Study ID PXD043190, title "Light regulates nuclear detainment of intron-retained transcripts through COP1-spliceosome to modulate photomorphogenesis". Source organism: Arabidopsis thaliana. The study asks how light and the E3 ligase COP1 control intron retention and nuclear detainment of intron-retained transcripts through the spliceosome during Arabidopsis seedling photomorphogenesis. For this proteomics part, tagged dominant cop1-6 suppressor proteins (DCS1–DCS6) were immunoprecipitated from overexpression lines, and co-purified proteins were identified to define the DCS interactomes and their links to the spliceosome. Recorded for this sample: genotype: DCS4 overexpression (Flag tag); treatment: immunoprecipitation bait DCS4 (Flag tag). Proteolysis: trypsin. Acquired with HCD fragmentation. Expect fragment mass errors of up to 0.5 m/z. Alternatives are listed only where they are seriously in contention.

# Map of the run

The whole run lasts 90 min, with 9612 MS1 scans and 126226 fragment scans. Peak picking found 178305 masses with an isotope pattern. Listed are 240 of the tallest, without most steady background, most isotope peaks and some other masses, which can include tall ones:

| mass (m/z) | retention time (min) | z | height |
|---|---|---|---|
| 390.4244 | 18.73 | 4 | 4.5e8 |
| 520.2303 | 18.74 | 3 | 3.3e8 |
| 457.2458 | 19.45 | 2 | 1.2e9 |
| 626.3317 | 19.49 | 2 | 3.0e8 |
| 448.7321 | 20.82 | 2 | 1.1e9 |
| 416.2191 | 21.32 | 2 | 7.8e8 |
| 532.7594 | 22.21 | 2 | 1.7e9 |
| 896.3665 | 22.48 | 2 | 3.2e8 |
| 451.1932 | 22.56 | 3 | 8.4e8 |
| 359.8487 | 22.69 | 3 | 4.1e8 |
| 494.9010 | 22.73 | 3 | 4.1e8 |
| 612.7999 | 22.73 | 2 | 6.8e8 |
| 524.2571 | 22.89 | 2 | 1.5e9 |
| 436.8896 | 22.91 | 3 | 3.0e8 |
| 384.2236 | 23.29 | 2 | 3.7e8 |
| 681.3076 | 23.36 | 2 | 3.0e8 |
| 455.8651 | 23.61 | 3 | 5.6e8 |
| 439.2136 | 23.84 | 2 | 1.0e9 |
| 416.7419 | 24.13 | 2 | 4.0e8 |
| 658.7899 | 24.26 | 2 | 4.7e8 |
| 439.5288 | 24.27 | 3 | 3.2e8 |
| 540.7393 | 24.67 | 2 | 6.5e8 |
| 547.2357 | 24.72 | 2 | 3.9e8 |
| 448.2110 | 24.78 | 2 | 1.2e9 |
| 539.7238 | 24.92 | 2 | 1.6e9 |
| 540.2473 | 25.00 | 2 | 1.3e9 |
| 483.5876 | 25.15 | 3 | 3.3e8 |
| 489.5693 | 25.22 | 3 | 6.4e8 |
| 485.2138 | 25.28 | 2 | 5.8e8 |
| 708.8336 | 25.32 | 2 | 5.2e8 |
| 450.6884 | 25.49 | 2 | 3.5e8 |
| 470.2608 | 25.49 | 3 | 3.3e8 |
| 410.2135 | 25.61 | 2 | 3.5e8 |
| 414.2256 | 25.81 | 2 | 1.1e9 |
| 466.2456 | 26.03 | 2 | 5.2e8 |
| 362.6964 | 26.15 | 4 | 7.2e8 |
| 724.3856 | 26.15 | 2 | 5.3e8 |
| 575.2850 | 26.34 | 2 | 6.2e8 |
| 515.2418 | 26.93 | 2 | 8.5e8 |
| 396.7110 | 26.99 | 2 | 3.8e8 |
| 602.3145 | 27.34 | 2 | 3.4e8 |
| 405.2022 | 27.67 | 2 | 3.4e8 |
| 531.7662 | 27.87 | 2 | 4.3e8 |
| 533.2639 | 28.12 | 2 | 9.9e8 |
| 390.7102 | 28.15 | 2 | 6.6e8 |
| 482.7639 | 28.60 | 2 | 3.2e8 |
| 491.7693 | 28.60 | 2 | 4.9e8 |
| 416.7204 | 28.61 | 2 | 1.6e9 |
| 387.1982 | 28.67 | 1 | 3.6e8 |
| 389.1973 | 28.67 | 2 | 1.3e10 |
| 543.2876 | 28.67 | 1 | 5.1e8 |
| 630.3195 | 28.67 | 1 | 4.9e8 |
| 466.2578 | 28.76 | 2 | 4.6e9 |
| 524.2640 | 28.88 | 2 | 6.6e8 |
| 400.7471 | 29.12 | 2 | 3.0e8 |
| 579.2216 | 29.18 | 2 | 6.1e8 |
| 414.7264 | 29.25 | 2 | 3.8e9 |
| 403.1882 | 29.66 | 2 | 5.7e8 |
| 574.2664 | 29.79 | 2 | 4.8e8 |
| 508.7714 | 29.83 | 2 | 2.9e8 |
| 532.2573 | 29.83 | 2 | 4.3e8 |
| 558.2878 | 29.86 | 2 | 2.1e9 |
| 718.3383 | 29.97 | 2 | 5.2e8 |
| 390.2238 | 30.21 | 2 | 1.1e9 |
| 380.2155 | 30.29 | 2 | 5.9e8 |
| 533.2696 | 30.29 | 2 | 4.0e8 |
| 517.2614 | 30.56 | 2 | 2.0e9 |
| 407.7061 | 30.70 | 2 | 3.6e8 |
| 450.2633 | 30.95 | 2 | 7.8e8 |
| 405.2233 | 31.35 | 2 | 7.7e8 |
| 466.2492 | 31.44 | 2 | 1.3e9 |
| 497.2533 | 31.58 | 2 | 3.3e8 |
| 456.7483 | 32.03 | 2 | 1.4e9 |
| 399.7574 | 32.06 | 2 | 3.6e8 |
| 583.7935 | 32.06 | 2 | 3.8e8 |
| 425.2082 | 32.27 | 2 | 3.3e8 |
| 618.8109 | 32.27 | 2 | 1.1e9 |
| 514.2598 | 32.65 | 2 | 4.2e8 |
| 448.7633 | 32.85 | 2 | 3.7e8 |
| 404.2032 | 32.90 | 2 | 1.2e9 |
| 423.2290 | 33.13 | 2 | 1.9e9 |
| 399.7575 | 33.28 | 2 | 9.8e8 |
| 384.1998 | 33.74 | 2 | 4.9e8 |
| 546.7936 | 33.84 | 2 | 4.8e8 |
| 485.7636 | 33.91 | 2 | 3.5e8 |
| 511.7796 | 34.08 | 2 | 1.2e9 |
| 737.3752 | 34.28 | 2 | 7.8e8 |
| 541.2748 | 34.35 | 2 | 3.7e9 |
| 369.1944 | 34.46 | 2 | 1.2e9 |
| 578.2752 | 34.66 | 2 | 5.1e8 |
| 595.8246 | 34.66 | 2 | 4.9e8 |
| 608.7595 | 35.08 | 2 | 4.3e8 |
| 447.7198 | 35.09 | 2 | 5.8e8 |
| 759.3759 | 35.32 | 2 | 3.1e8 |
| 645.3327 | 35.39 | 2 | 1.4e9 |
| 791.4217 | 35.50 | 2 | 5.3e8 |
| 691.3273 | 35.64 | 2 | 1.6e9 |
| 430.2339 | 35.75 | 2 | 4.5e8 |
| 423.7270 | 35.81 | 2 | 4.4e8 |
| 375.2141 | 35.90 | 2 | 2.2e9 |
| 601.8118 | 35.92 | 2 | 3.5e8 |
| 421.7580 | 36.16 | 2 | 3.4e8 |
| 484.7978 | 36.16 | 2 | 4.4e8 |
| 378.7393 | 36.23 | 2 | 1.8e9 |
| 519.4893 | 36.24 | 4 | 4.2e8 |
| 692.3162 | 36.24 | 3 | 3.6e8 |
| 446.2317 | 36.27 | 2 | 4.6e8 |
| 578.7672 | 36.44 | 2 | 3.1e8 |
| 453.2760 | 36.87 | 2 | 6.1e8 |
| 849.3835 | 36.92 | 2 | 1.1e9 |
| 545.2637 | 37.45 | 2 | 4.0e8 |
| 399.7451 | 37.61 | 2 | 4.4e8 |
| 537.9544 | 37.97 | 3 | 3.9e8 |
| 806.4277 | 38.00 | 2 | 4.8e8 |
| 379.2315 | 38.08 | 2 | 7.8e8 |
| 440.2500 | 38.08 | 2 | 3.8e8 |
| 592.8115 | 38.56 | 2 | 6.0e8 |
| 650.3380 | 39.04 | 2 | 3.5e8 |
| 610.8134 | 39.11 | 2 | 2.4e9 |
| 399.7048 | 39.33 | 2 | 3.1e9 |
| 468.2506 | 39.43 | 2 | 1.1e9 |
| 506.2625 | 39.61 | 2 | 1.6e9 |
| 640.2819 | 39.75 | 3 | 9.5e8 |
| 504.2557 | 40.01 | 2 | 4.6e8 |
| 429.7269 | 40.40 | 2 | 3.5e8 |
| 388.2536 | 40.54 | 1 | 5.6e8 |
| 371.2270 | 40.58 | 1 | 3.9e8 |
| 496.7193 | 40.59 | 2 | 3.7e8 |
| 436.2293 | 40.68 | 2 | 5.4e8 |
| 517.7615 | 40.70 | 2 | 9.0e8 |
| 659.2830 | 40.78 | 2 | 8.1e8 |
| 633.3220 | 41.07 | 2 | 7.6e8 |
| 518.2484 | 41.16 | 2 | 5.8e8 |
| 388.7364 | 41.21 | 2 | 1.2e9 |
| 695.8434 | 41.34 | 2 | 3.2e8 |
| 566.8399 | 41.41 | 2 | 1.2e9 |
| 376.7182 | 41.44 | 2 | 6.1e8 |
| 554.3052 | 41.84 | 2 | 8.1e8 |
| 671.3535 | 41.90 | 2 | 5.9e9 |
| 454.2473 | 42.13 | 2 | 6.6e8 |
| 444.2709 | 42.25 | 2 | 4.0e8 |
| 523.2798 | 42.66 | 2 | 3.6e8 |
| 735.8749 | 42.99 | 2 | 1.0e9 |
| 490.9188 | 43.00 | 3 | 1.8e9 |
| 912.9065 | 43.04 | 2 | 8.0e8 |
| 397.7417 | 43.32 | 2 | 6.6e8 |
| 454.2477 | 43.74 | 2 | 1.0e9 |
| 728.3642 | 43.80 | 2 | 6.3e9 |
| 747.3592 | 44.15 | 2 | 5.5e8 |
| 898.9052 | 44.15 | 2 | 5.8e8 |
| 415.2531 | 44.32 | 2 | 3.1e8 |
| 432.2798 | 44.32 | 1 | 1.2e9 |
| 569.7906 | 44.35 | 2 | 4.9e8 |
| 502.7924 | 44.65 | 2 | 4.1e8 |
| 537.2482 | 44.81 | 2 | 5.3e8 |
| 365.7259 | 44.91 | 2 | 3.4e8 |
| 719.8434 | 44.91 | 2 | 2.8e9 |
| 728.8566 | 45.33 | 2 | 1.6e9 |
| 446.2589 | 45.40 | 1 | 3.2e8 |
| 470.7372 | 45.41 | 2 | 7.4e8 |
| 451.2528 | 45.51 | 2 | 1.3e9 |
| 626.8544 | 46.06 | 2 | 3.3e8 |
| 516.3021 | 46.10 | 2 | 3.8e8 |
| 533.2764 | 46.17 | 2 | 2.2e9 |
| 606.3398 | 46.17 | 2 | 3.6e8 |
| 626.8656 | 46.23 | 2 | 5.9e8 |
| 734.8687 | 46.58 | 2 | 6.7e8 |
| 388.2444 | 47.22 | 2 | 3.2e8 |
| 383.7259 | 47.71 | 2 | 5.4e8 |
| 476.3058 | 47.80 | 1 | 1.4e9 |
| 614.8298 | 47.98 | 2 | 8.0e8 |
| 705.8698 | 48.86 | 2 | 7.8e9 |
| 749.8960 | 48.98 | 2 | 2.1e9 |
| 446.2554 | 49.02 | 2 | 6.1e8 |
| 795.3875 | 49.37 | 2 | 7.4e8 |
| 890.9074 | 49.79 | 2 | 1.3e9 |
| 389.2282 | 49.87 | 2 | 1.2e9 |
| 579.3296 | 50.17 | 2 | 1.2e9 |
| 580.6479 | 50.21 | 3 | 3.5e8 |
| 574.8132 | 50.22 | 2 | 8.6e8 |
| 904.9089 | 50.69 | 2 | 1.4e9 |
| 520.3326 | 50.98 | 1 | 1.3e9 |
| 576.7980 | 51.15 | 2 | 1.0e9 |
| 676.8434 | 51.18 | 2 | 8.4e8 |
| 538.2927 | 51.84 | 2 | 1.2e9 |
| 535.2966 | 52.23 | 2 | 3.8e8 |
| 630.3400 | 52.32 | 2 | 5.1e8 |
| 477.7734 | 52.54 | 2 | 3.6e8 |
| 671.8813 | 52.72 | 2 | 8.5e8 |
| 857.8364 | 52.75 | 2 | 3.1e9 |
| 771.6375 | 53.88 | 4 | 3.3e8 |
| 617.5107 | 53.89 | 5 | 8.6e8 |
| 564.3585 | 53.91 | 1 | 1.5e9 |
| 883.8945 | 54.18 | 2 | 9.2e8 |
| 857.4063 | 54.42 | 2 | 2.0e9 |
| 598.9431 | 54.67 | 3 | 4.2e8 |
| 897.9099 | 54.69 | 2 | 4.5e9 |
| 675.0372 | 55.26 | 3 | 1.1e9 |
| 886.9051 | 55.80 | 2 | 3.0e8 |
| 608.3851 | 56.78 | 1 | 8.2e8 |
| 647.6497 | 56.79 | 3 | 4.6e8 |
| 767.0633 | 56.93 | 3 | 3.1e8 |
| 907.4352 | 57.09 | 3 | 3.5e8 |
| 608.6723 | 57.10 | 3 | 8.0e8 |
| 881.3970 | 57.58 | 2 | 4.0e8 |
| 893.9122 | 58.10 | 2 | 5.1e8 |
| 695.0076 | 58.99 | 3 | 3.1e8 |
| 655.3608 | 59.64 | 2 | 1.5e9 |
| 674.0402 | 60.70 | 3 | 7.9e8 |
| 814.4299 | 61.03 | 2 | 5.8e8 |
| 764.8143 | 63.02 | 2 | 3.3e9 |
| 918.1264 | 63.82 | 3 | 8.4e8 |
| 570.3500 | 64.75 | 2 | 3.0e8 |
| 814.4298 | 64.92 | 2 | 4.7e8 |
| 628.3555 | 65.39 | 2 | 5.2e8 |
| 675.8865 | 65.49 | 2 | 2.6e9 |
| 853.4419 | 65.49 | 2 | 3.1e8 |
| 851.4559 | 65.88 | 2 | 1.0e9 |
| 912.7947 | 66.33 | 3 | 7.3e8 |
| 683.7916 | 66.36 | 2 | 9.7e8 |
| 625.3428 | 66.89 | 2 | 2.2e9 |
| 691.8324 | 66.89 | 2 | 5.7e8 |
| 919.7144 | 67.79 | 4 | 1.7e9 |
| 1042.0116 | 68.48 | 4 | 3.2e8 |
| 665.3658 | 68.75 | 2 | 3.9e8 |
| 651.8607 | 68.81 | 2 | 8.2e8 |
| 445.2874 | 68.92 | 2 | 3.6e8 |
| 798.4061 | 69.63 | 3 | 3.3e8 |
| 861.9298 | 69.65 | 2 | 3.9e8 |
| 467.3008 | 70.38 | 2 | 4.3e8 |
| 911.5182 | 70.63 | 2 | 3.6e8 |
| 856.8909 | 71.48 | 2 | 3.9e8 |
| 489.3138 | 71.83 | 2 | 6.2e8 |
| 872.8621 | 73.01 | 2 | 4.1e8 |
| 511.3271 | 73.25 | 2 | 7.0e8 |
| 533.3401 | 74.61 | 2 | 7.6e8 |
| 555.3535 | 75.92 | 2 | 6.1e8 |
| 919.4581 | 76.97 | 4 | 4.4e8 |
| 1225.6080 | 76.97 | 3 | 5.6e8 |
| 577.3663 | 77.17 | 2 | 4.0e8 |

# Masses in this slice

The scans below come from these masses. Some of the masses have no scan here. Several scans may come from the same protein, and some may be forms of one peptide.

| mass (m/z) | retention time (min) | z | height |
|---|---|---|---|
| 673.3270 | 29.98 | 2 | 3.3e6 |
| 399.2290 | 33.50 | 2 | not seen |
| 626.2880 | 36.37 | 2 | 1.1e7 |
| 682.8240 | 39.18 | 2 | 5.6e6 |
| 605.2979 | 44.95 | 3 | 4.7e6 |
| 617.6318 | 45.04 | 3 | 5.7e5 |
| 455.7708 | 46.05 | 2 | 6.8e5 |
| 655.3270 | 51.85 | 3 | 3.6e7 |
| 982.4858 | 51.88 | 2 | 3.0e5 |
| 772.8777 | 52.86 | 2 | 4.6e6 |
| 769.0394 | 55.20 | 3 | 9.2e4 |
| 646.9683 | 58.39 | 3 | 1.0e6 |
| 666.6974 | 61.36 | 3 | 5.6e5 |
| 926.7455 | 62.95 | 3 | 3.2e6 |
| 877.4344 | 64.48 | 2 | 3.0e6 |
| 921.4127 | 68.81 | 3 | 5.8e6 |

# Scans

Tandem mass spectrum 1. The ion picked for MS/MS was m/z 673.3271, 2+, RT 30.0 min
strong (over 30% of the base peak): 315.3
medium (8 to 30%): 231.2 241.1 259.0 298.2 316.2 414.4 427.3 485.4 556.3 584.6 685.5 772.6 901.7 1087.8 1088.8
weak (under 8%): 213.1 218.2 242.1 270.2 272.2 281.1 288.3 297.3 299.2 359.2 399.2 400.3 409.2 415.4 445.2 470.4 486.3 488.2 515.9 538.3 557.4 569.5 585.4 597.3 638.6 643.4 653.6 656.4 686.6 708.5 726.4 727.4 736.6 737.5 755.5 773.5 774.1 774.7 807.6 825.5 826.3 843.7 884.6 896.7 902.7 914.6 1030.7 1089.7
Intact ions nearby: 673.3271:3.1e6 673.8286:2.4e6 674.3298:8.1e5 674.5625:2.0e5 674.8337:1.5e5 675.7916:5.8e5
Peptide: EEGEESTVAVPAK
Posterior probability: 0.99
From: DUF2996 family protein (NDHV, F4IUA0)
Peaks accounted for: 218.2 y2, 231.2 a2, 241.1 b2-H2O, 259.0 b2, 288.3 a3, 297.3 y3-H2O, 298.2 b3-H2O, 315.3 y3, 316.2 b3, 414.4 y4, 415.4 y4 isotope, 427.3 b4-H2O, 445.2 b4, 485.4 y5, 486.3 y5 isotope, 515.9 y10++, 556.3 b5-H2O, 557.4 b5-H2O isotope, 584.6 y6, 643.4 b6-H2O, 685.5 y7, 686.6 y7 isotope, 772.6 y8, 773.5 y8 isotope, 884.6 y9-NH3, 901.7 y9, 902.7 y9 isotope, 1030.7 y10, 1087.8 y11, 1088.8 y11 isotope

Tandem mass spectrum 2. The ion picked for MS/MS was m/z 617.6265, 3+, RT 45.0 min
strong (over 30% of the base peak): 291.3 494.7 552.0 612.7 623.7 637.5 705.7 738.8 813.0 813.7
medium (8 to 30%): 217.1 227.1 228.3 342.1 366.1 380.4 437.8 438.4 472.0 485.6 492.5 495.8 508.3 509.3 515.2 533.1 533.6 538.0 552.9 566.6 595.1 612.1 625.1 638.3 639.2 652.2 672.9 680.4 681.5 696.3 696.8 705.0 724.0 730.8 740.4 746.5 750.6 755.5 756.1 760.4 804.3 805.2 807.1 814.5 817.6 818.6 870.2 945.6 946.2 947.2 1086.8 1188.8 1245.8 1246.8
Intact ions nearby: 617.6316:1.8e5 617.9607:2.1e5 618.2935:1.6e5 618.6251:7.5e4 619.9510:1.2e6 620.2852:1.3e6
Peptide: IIDTYGGWGAHGGGAFSGK
Posterior probability: 0.90
From: S-adenosylmethionine synthase 3 (METK3, Q9SJL8) (or a close relative)
Peaks accounted for: 291.3 y3, 438.4 y4, 566.6 y6 or y12++, 595.1 y13++, 612.1 precursor-H2O+++, 623.7 y14++, 680.4 y8, 681.5 y8 isotope, 705.0 y15++, 755.5 y16++, 813.0 y17++, 817.6 y9, 945.6 y11, 1188.8 y13, 1245.8 y14, 1246.8 y14 isotope

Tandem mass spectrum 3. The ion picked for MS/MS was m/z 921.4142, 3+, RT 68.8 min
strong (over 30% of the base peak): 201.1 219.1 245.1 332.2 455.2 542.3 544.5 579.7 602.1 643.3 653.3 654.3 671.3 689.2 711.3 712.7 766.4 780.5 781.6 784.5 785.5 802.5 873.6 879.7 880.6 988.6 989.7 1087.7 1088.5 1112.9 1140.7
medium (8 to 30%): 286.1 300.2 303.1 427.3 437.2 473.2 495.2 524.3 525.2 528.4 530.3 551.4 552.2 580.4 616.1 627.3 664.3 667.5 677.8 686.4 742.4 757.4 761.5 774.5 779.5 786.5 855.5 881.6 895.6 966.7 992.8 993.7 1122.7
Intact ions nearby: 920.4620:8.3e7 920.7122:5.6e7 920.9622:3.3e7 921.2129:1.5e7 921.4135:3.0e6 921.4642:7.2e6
Peptide: EVEDSELADVAAVSAGNNDEIGNMIAE
Posterior probability: 0.90
From: Chaperonin 60 subunit beta 1, chloroplastic (CPN60B1, P21240)
Peaks accounted for: 332.2 y3, 473.2 b4, 774.5 a7, 784.5 b7-H2O, 802.5 b7, 855.5 b8-H2O, 873.6 b8, 988.6 b9, 989.7 b9 isotope, 1087.7 b10, 1140.7 b11-H2O

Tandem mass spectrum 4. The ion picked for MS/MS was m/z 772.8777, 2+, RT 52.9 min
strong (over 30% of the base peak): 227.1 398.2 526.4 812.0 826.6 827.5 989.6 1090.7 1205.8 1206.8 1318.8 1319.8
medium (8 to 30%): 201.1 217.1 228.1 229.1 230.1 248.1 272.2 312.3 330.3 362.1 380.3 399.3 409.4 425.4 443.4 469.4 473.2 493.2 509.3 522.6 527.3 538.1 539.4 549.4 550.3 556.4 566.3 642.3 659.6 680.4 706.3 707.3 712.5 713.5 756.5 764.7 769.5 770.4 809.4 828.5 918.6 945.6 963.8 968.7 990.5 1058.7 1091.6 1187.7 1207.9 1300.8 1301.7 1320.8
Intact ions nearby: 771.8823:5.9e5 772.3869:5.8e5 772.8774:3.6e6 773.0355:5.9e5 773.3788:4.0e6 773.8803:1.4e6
Peptide: IIIDTYGGWGAHGGGA
Posterior probability: 0.99
From: S-adenosylmethionine synthase 3 (METK3, Q9SJL8) (or a close relative)
Peaks accounted for: 312.3 a3, 380.3 y5-H2O, 398.2 y5, 399.3 y5 isotope, 469.4 y6, 526.4 y7, 527.3 y7 isotope, 556.4 b5, 712.5 y8, 769.5 y9, 826.6 y10, 827.5 y10 isotope, 989.6 y11, 990.5 y11 isotope, 1058.7 b10-H2O, 1090.7 y12, 1091.6 y12 isotope, 1187.7 y13-H2O, 1205.8 y13, 1206.8 y13 isotope, 1318.8 y14, 1319.8 y14 isotope

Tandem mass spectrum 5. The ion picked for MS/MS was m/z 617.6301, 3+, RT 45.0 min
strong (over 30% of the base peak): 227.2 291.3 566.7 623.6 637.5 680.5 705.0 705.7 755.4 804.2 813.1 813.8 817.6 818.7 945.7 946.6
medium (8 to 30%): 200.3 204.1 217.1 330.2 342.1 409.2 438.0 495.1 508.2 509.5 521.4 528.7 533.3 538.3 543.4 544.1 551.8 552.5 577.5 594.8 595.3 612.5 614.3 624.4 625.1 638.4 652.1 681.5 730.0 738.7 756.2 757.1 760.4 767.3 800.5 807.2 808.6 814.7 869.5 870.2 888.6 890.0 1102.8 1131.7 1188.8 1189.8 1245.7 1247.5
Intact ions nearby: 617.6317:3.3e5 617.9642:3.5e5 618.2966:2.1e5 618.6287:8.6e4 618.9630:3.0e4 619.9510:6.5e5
The same precursor as scan 2 and at about the same time. Recurring here: scan 2's y8, y9, y11, y13, y14, y15++, y16++ and y17++.
Peptide: IIDTYGGWGAHGGGAFSGK
Posterior probability: 0.99
From: S-adenosylmethionine synthase 3 (METK3, Q9SJL8) (or a close relative)
Peaks accounted for: 204.1 y2, 227.2 b2, 291.3 y3, 509.5 y5, 566.7 y12++ or y6, 577.5 b11-H2O++, 623.6 y7 or y14++, 680.5 y8, 681.5 y8 isotope, 705.0 y15++, 755.4 y16++, 813.1 y17++, 817.6 y9, 869.5 y18++, 888.6 y10 or b8-H2O, 945.7 y11, 1131.7 y12, 1188.8 y13, 1189.8 y13 isotope, 1245.7 y14

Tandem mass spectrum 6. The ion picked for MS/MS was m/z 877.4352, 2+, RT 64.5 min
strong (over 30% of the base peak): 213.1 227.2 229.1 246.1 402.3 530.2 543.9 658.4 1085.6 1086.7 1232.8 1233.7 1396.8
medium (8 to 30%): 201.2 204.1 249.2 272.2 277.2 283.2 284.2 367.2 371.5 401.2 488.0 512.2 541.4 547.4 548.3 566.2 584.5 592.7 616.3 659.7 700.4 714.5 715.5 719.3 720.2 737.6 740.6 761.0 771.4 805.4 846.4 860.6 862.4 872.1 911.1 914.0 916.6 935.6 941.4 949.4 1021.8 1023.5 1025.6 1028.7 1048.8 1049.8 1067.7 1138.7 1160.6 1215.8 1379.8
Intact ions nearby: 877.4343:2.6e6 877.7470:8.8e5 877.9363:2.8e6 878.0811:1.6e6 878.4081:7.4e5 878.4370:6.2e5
Peptide: LVASPSTDEQGFYILN
Posterior probability: 0.99
From: Exportin-2 (CAS, Q9ZPY7)
Peaks accounted for: 213.1 b2, 246.1 y2, 371.5 b4, 771.4 b8, 1028.7 b10, 1085.6 b11, 1232.8 b12

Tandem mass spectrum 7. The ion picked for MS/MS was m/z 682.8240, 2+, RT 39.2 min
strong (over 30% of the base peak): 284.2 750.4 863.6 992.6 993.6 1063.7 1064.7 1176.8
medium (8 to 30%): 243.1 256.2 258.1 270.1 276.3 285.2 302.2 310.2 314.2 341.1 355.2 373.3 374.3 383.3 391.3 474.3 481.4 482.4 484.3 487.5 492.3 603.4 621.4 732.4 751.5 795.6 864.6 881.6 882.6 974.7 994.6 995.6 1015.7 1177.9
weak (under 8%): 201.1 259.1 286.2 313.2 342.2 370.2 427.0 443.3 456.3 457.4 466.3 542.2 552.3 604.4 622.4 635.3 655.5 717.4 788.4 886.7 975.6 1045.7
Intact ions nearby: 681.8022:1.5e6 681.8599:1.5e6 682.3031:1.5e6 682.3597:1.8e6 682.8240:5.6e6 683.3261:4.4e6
Peptide: STLAELEETDEK
Posterior probability: 0.99
From: Tubulin-folding cofactor A (TFCA, O04350)
Peaks accounted for: 276.3 y2, 284.2 b3-H2O, 302.2 b3, 355.2 b4-H2O, 373.3 b4, 391.3 y3, 484.3 b5-H2O, 492.3 y4, 603.4 y5-H2O, 621.4 y5, 622.4 y5 isotope, 732.4 y6-H2O, 750.4 y6, 751.5 y6 isotope, 863.6 y7, 864.6 y7 isotope, 974.7 b9, 992.6 y8, 993.6 y8 isotope, 1045.7 y9-H2O, 1063.7 y9, 1064.7 y9 isotope, 1176.8 y10, 1177.9 y10 isotope

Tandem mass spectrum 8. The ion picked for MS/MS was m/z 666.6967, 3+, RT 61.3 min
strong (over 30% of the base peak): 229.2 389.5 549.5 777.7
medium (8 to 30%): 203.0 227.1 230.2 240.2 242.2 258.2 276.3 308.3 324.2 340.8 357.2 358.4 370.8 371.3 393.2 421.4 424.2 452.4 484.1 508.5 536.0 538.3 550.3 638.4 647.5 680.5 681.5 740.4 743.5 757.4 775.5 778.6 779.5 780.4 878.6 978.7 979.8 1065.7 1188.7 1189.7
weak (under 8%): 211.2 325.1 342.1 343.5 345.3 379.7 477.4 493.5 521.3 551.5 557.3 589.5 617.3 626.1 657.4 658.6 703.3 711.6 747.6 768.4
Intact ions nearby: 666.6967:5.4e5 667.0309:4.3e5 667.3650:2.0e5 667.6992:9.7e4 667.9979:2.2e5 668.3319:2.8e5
Peptide: TSSLIDSAASSGGSPPILKPL
Posterior probability: 0.99
From: Exportin-2 (CAS, Q9ZPY7)
Peaks accounted for: 211.2 y2-H2O, 229.2 y2, 258.2 b3-H2O, 276.3 b3, 357.2 y3, 371.3 b4-H2O, 389.5 b4 or y7++, 452.4 y4-H2O, 617.3 b6, 680.5 y6, 681.5 y6 isotope, 757.4 b8-H2O, 775.5 b8, 777.7 y7, 778.6 y7 isotope, 978.7 y10, 979.8 y10 isotope, 1065.7 y11

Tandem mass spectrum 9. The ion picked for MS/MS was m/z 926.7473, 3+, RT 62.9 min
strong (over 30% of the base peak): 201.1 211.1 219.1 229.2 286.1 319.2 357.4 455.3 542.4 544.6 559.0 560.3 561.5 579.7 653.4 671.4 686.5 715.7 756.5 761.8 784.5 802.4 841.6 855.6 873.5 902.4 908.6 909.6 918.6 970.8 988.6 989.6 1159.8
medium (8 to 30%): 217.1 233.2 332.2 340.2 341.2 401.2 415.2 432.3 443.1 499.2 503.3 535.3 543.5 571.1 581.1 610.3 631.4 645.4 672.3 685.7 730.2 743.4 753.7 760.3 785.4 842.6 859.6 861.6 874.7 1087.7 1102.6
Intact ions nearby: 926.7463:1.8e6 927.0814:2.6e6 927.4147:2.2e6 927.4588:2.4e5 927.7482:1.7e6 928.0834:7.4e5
Relative to scan 3, this peptide measures about 16.00 Da heavier. Recurring here: scan 3's b7, b8, b9, b10 and y3.
Peptide: EVEDSELADVAAVSAGNNDEIGNM[+15.9949]IAE
Posterior probability: 0.90
From: Chaperonin 60 subunit beta 1, chloroplastic (CPN60B1, P21240)
Peaks accounted for: 201.1 a2, 219.1 y2, 229.2 b2, 332.2 y3, 340.2 b3-H2O, 455.3 b4-H2O, 560.3 b5, 671.4 b6-H2O, 672.3 b6-H2O isotope, 802.4 b7, 873.5 b8, 874.7 b8 isotope, 988.6 b9, 989.6 b9 isotope, 1087.7 b10

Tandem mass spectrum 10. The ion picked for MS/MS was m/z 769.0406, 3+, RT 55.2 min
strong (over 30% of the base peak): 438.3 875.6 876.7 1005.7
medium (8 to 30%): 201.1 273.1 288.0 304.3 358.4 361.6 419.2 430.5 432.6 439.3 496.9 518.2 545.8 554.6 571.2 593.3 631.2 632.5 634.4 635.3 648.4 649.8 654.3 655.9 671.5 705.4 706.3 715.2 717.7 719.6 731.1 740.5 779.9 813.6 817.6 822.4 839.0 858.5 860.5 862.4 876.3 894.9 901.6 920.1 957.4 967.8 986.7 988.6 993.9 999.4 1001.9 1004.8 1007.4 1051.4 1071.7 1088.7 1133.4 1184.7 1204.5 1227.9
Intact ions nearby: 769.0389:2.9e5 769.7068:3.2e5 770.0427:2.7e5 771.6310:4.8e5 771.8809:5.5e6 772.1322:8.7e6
Peptide: GFSISSHGSGPSTVEPFLVDER
Posterior probability: 0.99
From: DUF2996 family protein (NDHV, F4IUA0)
Peaks accounted for: 304.3 y2, 419.2 y3, 438.3 y7++, 518.2 y4, 631.2 y5, 858.5 y7-NH3, 860.5 b9, 875.6 y7, 894.9 b18++, 1001.9 b20++, 1007.4 y19++, 1051.4 y20++, 1204.5 y10

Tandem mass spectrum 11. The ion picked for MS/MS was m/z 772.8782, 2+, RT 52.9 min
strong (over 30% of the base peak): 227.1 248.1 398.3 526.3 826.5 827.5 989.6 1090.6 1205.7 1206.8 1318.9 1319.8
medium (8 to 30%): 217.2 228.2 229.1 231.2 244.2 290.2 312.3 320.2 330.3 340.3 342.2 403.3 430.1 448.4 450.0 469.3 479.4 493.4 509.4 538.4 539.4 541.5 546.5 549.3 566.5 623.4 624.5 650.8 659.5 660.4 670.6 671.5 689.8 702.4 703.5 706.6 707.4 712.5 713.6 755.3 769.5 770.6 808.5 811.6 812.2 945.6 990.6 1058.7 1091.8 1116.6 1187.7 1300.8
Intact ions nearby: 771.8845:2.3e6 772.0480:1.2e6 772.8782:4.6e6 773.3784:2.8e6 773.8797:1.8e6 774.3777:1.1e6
Same precursor as scan 4 and at about the same time. Shared peaks include scan 4's y7, y8, y9, y10, y11, y12, y13 and y14.
Peptide: IIIDTYGGWGAHGGGA
Posterior probability: 0.99
From: S-adenosylmethionine synthase 3 (METK3, Q9SJL8) (or a close relative)
Peaks accounted for: 340.3 b3, 398.3 y5, 469.3 y6, 526.3 y7, 712.5 y8, 713.6 y8 isotope, 769.5 y9, 770.6 y9 isotope, 826.5 y10, 827.5 y10 isotope, 989.6 y11, 990.6 y11 isotope, 1058.7 b10-H2O, 1090.6 y12, 1091.8 y12 isotope, 1205.7 y13, 1206.8 y13 isotope, 1300.8 y14-H2O, 1318.9 y14, 1319.8 y14 isotope

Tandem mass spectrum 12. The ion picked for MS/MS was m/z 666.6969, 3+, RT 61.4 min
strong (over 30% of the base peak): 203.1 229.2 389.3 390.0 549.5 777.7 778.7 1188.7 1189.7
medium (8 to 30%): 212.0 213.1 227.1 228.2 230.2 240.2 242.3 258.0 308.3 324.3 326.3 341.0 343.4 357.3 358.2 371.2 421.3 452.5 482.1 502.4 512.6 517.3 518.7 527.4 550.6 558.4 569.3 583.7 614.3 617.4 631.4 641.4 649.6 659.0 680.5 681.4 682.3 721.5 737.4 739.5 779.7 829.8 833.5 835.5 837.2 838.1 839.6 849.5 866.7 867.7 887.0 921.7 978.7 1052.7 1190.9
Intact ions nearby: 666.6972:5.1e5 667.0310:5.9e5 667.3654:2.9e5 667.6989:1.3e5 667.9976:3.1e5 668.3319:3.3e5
The same precursor as scan 8 and at about the same time. The peaks in common include that scan's b6, y2, y3, y6, y7 and y10.
Peptide: TSSLIDSAASSGGSPPILKPL
Posterior probability: 0.99
From: Exportin-2 (CAS, Q9ZPY7)
Peaks accounted for: 229.2 y2, 341.0 y6++, 357.3 y3, 371.2 b4-H2O, 389.3 b4, 502.4 b5, 617.4 b6, 680.5 y6, 681.4 y6 isotope, 777.7 y7, 778.7 y7 isotope, 921.7 y9, 978.7 y10

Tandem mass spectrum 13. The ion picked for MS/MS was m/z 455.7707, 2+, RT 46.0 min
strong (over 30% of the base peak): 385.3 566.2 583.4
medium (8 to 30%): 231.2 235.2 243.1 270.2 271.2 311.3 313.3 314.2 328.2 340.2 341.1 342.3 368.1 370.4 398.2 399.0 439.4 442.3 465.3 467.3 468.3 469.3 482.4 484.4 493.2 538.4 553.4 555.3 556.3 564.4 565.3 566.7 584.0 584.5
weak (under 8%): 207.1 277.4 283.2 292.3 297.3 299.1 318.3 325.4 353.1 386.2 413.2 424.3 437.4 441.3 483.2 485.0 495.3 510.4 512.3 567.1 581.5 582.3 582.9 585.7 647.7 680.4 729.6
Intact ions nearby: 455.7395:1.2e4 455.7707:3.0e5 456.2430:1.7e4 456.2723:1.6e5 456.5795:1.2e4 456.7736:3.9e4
Peptide: VVAAGANPVL
Posterior probability: 0.99
From: Chaperonin 60 subunit beta 1, chloroplastic (CPN60B1, P21240) (or a close relative)
Peaks accounted for: 231.2 y2, 270.2 b3, 313.3 a4, 328.2 y3, 341.1 b4, 398.2 b5, 424.3 y4-H2O, 441.3 a6, 442.3 y4, 469.3 b6, 495.3 y5-H2O, 566.2 b7-NH3, 583.4 b7, 680.4 b8

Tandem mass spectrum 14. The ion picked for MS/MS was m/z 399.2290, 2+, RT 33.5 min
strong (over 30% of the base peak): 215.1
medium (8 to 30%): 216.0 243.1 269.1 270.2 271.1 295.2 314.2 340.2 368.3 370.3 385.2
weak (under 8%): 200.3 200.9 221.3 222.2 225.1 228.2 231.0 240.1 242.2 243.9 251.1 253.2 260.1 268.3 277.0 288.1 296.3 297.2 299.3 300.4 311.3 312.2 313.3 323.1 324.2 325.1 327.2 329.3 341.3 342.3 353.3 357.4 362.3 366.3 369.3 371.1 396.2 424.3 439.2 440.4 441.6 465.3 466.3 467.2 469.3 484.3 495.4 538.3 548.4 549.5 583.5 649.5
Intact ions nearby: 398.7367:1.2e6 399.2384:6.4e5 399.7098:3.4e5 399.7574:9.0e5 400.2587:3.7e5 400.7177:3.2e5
Relative to scan 13, this peptide measures about 113.08 Da lighter. The peaks in common include scan 13's b3 and b6. Moved by the same mass: that scan's y3 to 215.1 (y2 here), y4 to 329.3 (y3 here).
Peptide: VVAAGANPV
Posterior probability: 0.95
From: Chaperonin 60 subunit beta 1, chloroplastic (CPN60B1, P21240) (or a close relative)
Peaks accounted for: 215.1 y2, 242.2 a3, 270.2 b3, 329.3 y3, 370.3 a5, 469.3 b6

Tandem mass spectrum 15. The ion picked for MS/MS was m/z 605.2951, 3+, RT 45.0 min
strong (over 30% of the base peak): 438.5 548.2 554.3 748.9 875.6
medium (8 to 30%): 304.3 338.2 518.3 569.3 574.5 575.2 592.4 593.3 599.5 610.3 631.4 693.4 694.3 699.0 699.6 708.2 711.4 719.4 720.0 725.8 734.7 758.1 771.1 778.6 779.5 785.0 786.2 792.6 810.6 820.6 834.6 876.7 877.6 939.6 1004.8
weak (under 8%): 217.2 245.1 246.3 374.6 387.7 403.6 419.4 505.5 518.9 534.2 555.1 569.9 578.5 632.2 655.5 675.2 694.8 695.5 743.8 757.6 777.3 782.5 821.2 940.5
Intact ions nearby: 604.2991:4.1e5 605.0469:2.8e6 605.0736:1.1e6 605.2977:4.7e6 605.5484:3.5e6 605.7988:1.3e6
Relative to scan 10, this peptide measures about 491.24 Da lighter. The peaks in common include that scan's y2, y3, y4, y5, y7 and y7++.
Peptide: SHGSGPSTVEPFLVDER
Posterior probability: 0.99
From: DUF2996 family protein (NDHV, F4IUA0)
Peaks accounted for: 304.3 y2, 419.4 y3, 438.5 y7++, 505.5 b6-H2O, 518.3 y4, 518.9 b11++, 592.4 b12++ or b7-H2O, 599.5 precursor-H2O+++, 610.3 b7, 631.4 y5, 711.4 b8, 758.1 y14-H2O++, 778.6 y6, 792.6 b9-H2O, 810.6 b9, 820.6 b16++, 875.6 y7, 876.7 y7 isotope, 939.6 b10, 940.5 b10 isotope, 1004.8 y8

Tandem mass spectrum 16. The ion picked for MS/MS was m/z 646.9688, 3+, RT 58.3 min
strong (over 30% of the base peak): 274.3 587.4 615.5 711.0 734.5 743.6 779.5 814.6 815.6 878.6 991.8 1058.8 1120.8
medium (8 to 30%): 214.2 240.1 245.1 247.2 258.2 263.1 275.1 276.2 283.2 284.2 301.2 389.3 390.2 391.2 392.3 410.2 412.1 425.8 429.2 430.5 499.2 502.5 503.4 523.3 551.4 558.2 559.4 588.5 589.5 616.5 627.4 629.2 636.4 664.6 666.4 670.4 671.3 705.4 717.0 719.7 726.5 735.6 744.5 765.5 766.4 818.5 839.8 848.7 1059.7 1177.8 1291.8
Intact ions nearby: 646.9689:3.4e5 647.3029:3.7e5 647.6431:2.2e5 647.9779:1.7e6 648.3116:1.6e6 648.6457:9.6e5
Peptide: M[+15.9949]QDPVFM[+15.9949]DEAQLIDVR
Posterior probability: 0.99
From: Rhodanese-like/PpiC domain-containing protein 12, chloroplastic (At5g19370, Q93WI0)
Peaks accounted for: 258.2 b2-H2O, 274.3 y2, 276.2 b2, 389.3 y3, 391.2 b3, 502.5 y4, 559.4 a5, 587.4 b5, 588.5 b5 isotope, 615.5 y5, 616.5 y5 isotope, 719.7 b12++, 726.5 y12++ or y6-NH3, 734.5 b6, 735.6 b6 isotope, 743.6 y6, 744.5 y6 isotope, 814.6 y7, 1058.8 y9, 1059.7 y9 isotope

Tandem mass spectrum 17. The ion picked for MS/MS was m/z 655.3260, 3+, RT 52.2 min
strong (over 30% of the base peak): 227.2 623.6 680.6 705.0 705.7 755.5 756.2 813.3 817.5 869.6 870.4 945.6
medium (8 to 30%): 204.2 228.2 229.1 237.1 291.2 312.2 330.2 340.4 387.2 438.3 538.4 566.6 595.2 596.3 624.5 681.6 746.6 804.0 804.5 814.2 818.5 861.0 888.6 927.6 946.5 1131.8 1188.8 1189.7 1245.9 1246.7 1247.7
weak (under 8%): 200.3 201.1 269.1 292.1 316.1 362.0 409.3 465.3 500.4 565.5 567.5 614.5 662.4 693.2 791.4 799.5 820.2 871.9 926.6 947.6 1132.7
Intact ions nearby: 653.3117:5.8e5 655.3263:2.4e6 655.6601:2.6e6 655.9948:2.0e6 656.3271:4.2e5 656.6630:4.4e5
Against scan 5, the neutral mass is about 113.09 Da heavier. Shared peaks include scan 5's y11, y12, y13, y14, y15++, y16++, y17++ and y18++.
Peptide: IIIDTYGGWGAHGGGAFSGK
Posterior probability: 0.99
From: S-adenosylmethionine synthase 3 (METK3, Q9SJL8) (or a close relative)
Peaks accounted for: 204.2 y2, 227.2 b2, 291.2 y3, 312.2 y7++ or a3, 316.1 y11+++, 340.4 b3, 409.3 y9++, 438.3 y4, 565.5 b11-H2O++, 566.6 y6 or y12++, 595.2 y13++, 614.5 y14-H2O++, 623.6 y14++ or y7, 680.6 y8, 681.6 y8 isotope, 705.0 y15++, 746.6 y16-H2O++, 755.5 y16++, 799.5 y9-H2O, 804.0 y17-H2O++, 813.3 y17++, 817.5 y9, 869.6 y18++, 888.6 y10, 927.6 y11-H2O, 945.6 y11, 946.5 y11 isotope, 1131.8 y12, 1132.7 y12 isotope, 1188.8 y13, 1245.9 y14, 1246.7 y14 isotope

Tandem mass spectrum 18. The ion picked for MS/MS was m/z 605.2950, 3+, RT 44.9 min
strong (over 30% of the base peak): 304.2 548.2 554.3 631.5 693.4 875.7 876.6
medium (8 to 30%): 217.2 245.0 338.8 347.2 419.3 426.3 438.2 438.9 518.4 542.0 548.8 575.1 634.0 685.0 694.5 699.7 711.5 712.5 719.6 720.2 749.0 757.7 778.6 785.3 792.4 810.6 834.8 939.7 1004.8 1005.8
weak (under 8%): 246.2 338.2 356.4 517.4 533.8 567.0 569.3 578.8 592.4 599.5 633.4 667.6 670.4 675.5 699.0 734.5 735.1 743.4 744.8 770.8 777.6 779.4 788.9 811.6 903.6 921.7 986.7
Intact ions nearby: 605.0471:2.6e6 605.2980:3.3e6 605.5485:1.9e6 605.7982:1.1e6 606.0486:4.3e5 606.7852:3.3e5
Same precursor as scan 15 and at about the same time. Shared peaks include that scan's b10, y2, y3, y4, y5, y6, y7 and y8.
Peptide: SHGSGPSTVEPFLVDER
Posterior probability: 0.99
From: DUF2996 family protein (NDHV, F4IUA0)
Peaks accounted for: 304.2 y2, 356.4 b8++, 419.3 y3, 426.3 b5, 518.4 y4, 631.5 y5, 693.4 b8-H2O, 694.5 b8-H2O isotope, 711.5 b8, 712.5 b8 isotope, 778.6 y6, 779.4 y6 isotope, 810.6 b9, 875.7 y7, 876.6 y7 isotope, 939.7 b10, 986.7 y8-H2O, 1004.8 y8, 1005.8 y8 isotope

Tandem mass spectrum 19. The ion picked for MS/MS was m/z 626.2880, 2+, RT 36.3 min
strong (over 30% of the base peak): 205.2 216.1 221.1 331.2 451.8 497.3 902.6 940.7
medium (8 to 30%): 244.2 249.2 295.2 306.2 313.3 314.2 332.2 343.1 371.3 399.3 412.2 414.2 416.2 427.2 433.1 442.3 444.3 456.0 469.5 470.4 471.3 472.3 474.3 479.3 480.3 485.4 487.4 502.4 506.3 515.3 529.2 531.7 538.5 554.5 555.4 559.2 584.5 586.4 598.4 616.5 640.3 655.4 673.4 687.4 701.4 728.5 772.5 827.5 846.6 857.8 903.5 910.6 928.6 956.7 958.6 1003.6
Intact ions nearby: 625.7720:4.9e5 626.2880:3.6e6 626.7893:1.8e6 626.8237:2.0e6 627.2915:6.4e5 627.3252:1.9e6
Peptide: TNDLAGDGTTTSV
Posterior probability: 0.98
From: Chaperonin 60 subunit beta 1, chloroplastic (CPN60B1, P21240) (or a close relative)
Peaks accounted for: 205.2 y2, 216.1 b2, 306.2 y3, 331.2 b3, 416.2 a4, 427.2 b4-NH3, 444.3 b4, 487.4 a5, 497.3 b5-H2O, 515.3 b5, 687.4 b7

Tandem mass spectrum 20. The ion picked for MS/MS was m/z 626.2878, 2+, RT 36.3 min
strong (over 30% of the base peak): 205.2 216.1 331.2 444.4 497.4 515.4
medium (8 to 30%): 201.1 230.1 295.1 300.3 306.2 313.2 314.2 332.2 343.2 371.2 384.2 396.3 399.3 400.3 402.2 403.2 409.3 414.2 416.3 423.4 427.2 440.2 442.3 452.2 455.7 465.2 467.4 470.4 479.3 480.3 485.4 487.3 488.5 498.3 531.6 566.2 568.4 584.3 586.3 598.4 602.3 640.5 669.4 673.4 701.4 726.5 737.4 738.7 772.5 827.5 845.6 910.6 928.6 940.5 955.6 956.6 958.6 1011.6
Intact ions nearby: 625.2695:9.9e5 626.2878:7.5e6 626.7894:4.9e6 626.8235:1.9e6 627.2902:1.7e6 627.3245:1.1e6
Same precursor as scan 19 and at about the same time. The peaks in common include scan 19's b2, b3, b4, b5, y2 and y3.
Peptide: TNDLAGDGTTTSV
Posterior probability: 0.99
From: Chaperonin 60 subunit beta 1, chloroplastic (CPN60B1, P21240) (or a close relative)
Peaks accounted for: 205.2 y2, 216.1 b2, 306.2 y3, 313.2 b3-H2O, 314.2 b3-NH3, 331.2 b3, 416.3 a4, 427.2 b4-NH3, 444.4 b4, 487.3 a5, 497.4 b5-H2O, 515.4 b5, 669.4 b7-H2O, 737.4 y8

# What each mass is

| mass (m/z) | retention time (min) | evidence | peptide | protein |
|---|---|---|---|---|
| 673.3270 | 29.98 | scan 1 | EEGEESTVAVPAK | NDHV |
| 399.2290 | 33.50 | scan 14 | VVAAGANPV | CPN60B1 (or a close relative) |
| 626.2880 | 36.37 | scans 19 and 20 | TNDLAGDGTTTSV | CPN60B1 (or a close relative) |
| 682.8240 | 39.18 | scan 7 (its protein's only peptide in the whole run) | STLAELEETDEK | TFCA (rests on one peptide) |
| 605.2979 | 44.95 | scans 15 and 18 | SHGSGPSTVEPFLVDER | NDHV |
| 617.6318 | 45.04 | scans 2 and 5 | IIDTYGGWGAHGGGAFSGK | METK3 (or a close relative) |
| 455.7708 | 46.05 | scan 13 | VVAAGANPVL | CPN60B1 (or a close relative) |
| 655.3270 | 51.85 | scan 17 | IIIDTYGGWGAHGGGAFSGK | METK3 (or a close relative) |
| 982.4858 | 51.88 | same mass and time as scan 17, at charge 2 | IIIDTYGGWGAHGGGAFSGK | METK3 (or a close relative) |
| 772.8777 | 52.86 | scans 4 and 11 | IIIDTYGGWGAHGGGA | METK3 (or a close relative) |
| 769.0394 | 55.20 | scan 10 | GFSISSHGSGPSTVEPFLVDER | NDHV |
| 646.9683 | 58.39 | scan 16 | M[+15.9949]QDPVFM[+15.9949]DEAQLIDVR | At5g19370 |
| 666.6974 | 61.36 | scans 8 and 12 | TSSLIDSAASSGGSPPILKPL | CAS |
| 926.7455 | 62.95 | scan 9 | EVEDSELADVAAVSAGNNDEIGNM[+15.9949]IAE | CPN60B1 |
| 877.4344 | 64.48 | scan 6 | LVASPSTDEQGFYILN | CAS |
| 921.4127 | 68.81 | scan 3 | EVEDSELADVAAVSAGNNDEIGNMIAE | CPN60B1 |

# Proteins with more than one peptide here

- Scans 1, 10, 15 and 18: 3 peptides of DUF2996 family protein (NDHV, F4IUA0). These scans cover residues 30-42 and 118-139 of its 165 residues.
- Scans 2, 4, 5, 11 and 17: 3 peptides of S-adenosylmethionine synthase 3 (METK3, Q9SJL8). These scans cover residues 254-273 of its 390 residues. Each could also come from a close relative.
- Scans 3, 9, 13, 14, 19 and 20: 4 peptides of Chaperonin 60 subunit beta 1, chloroplastic (CPN60B1, P21240). These scans cover residues 136-148, 161-170 and 192-218 of its 600 residues. 3 of the peptides could also come from a close relative.
- Scans 6, 8 and 12: 2 peptides of Exportin-2 (CAS, Q9ZPY7). These scans cover residues 197-217 and 739-754 of its 972 residues.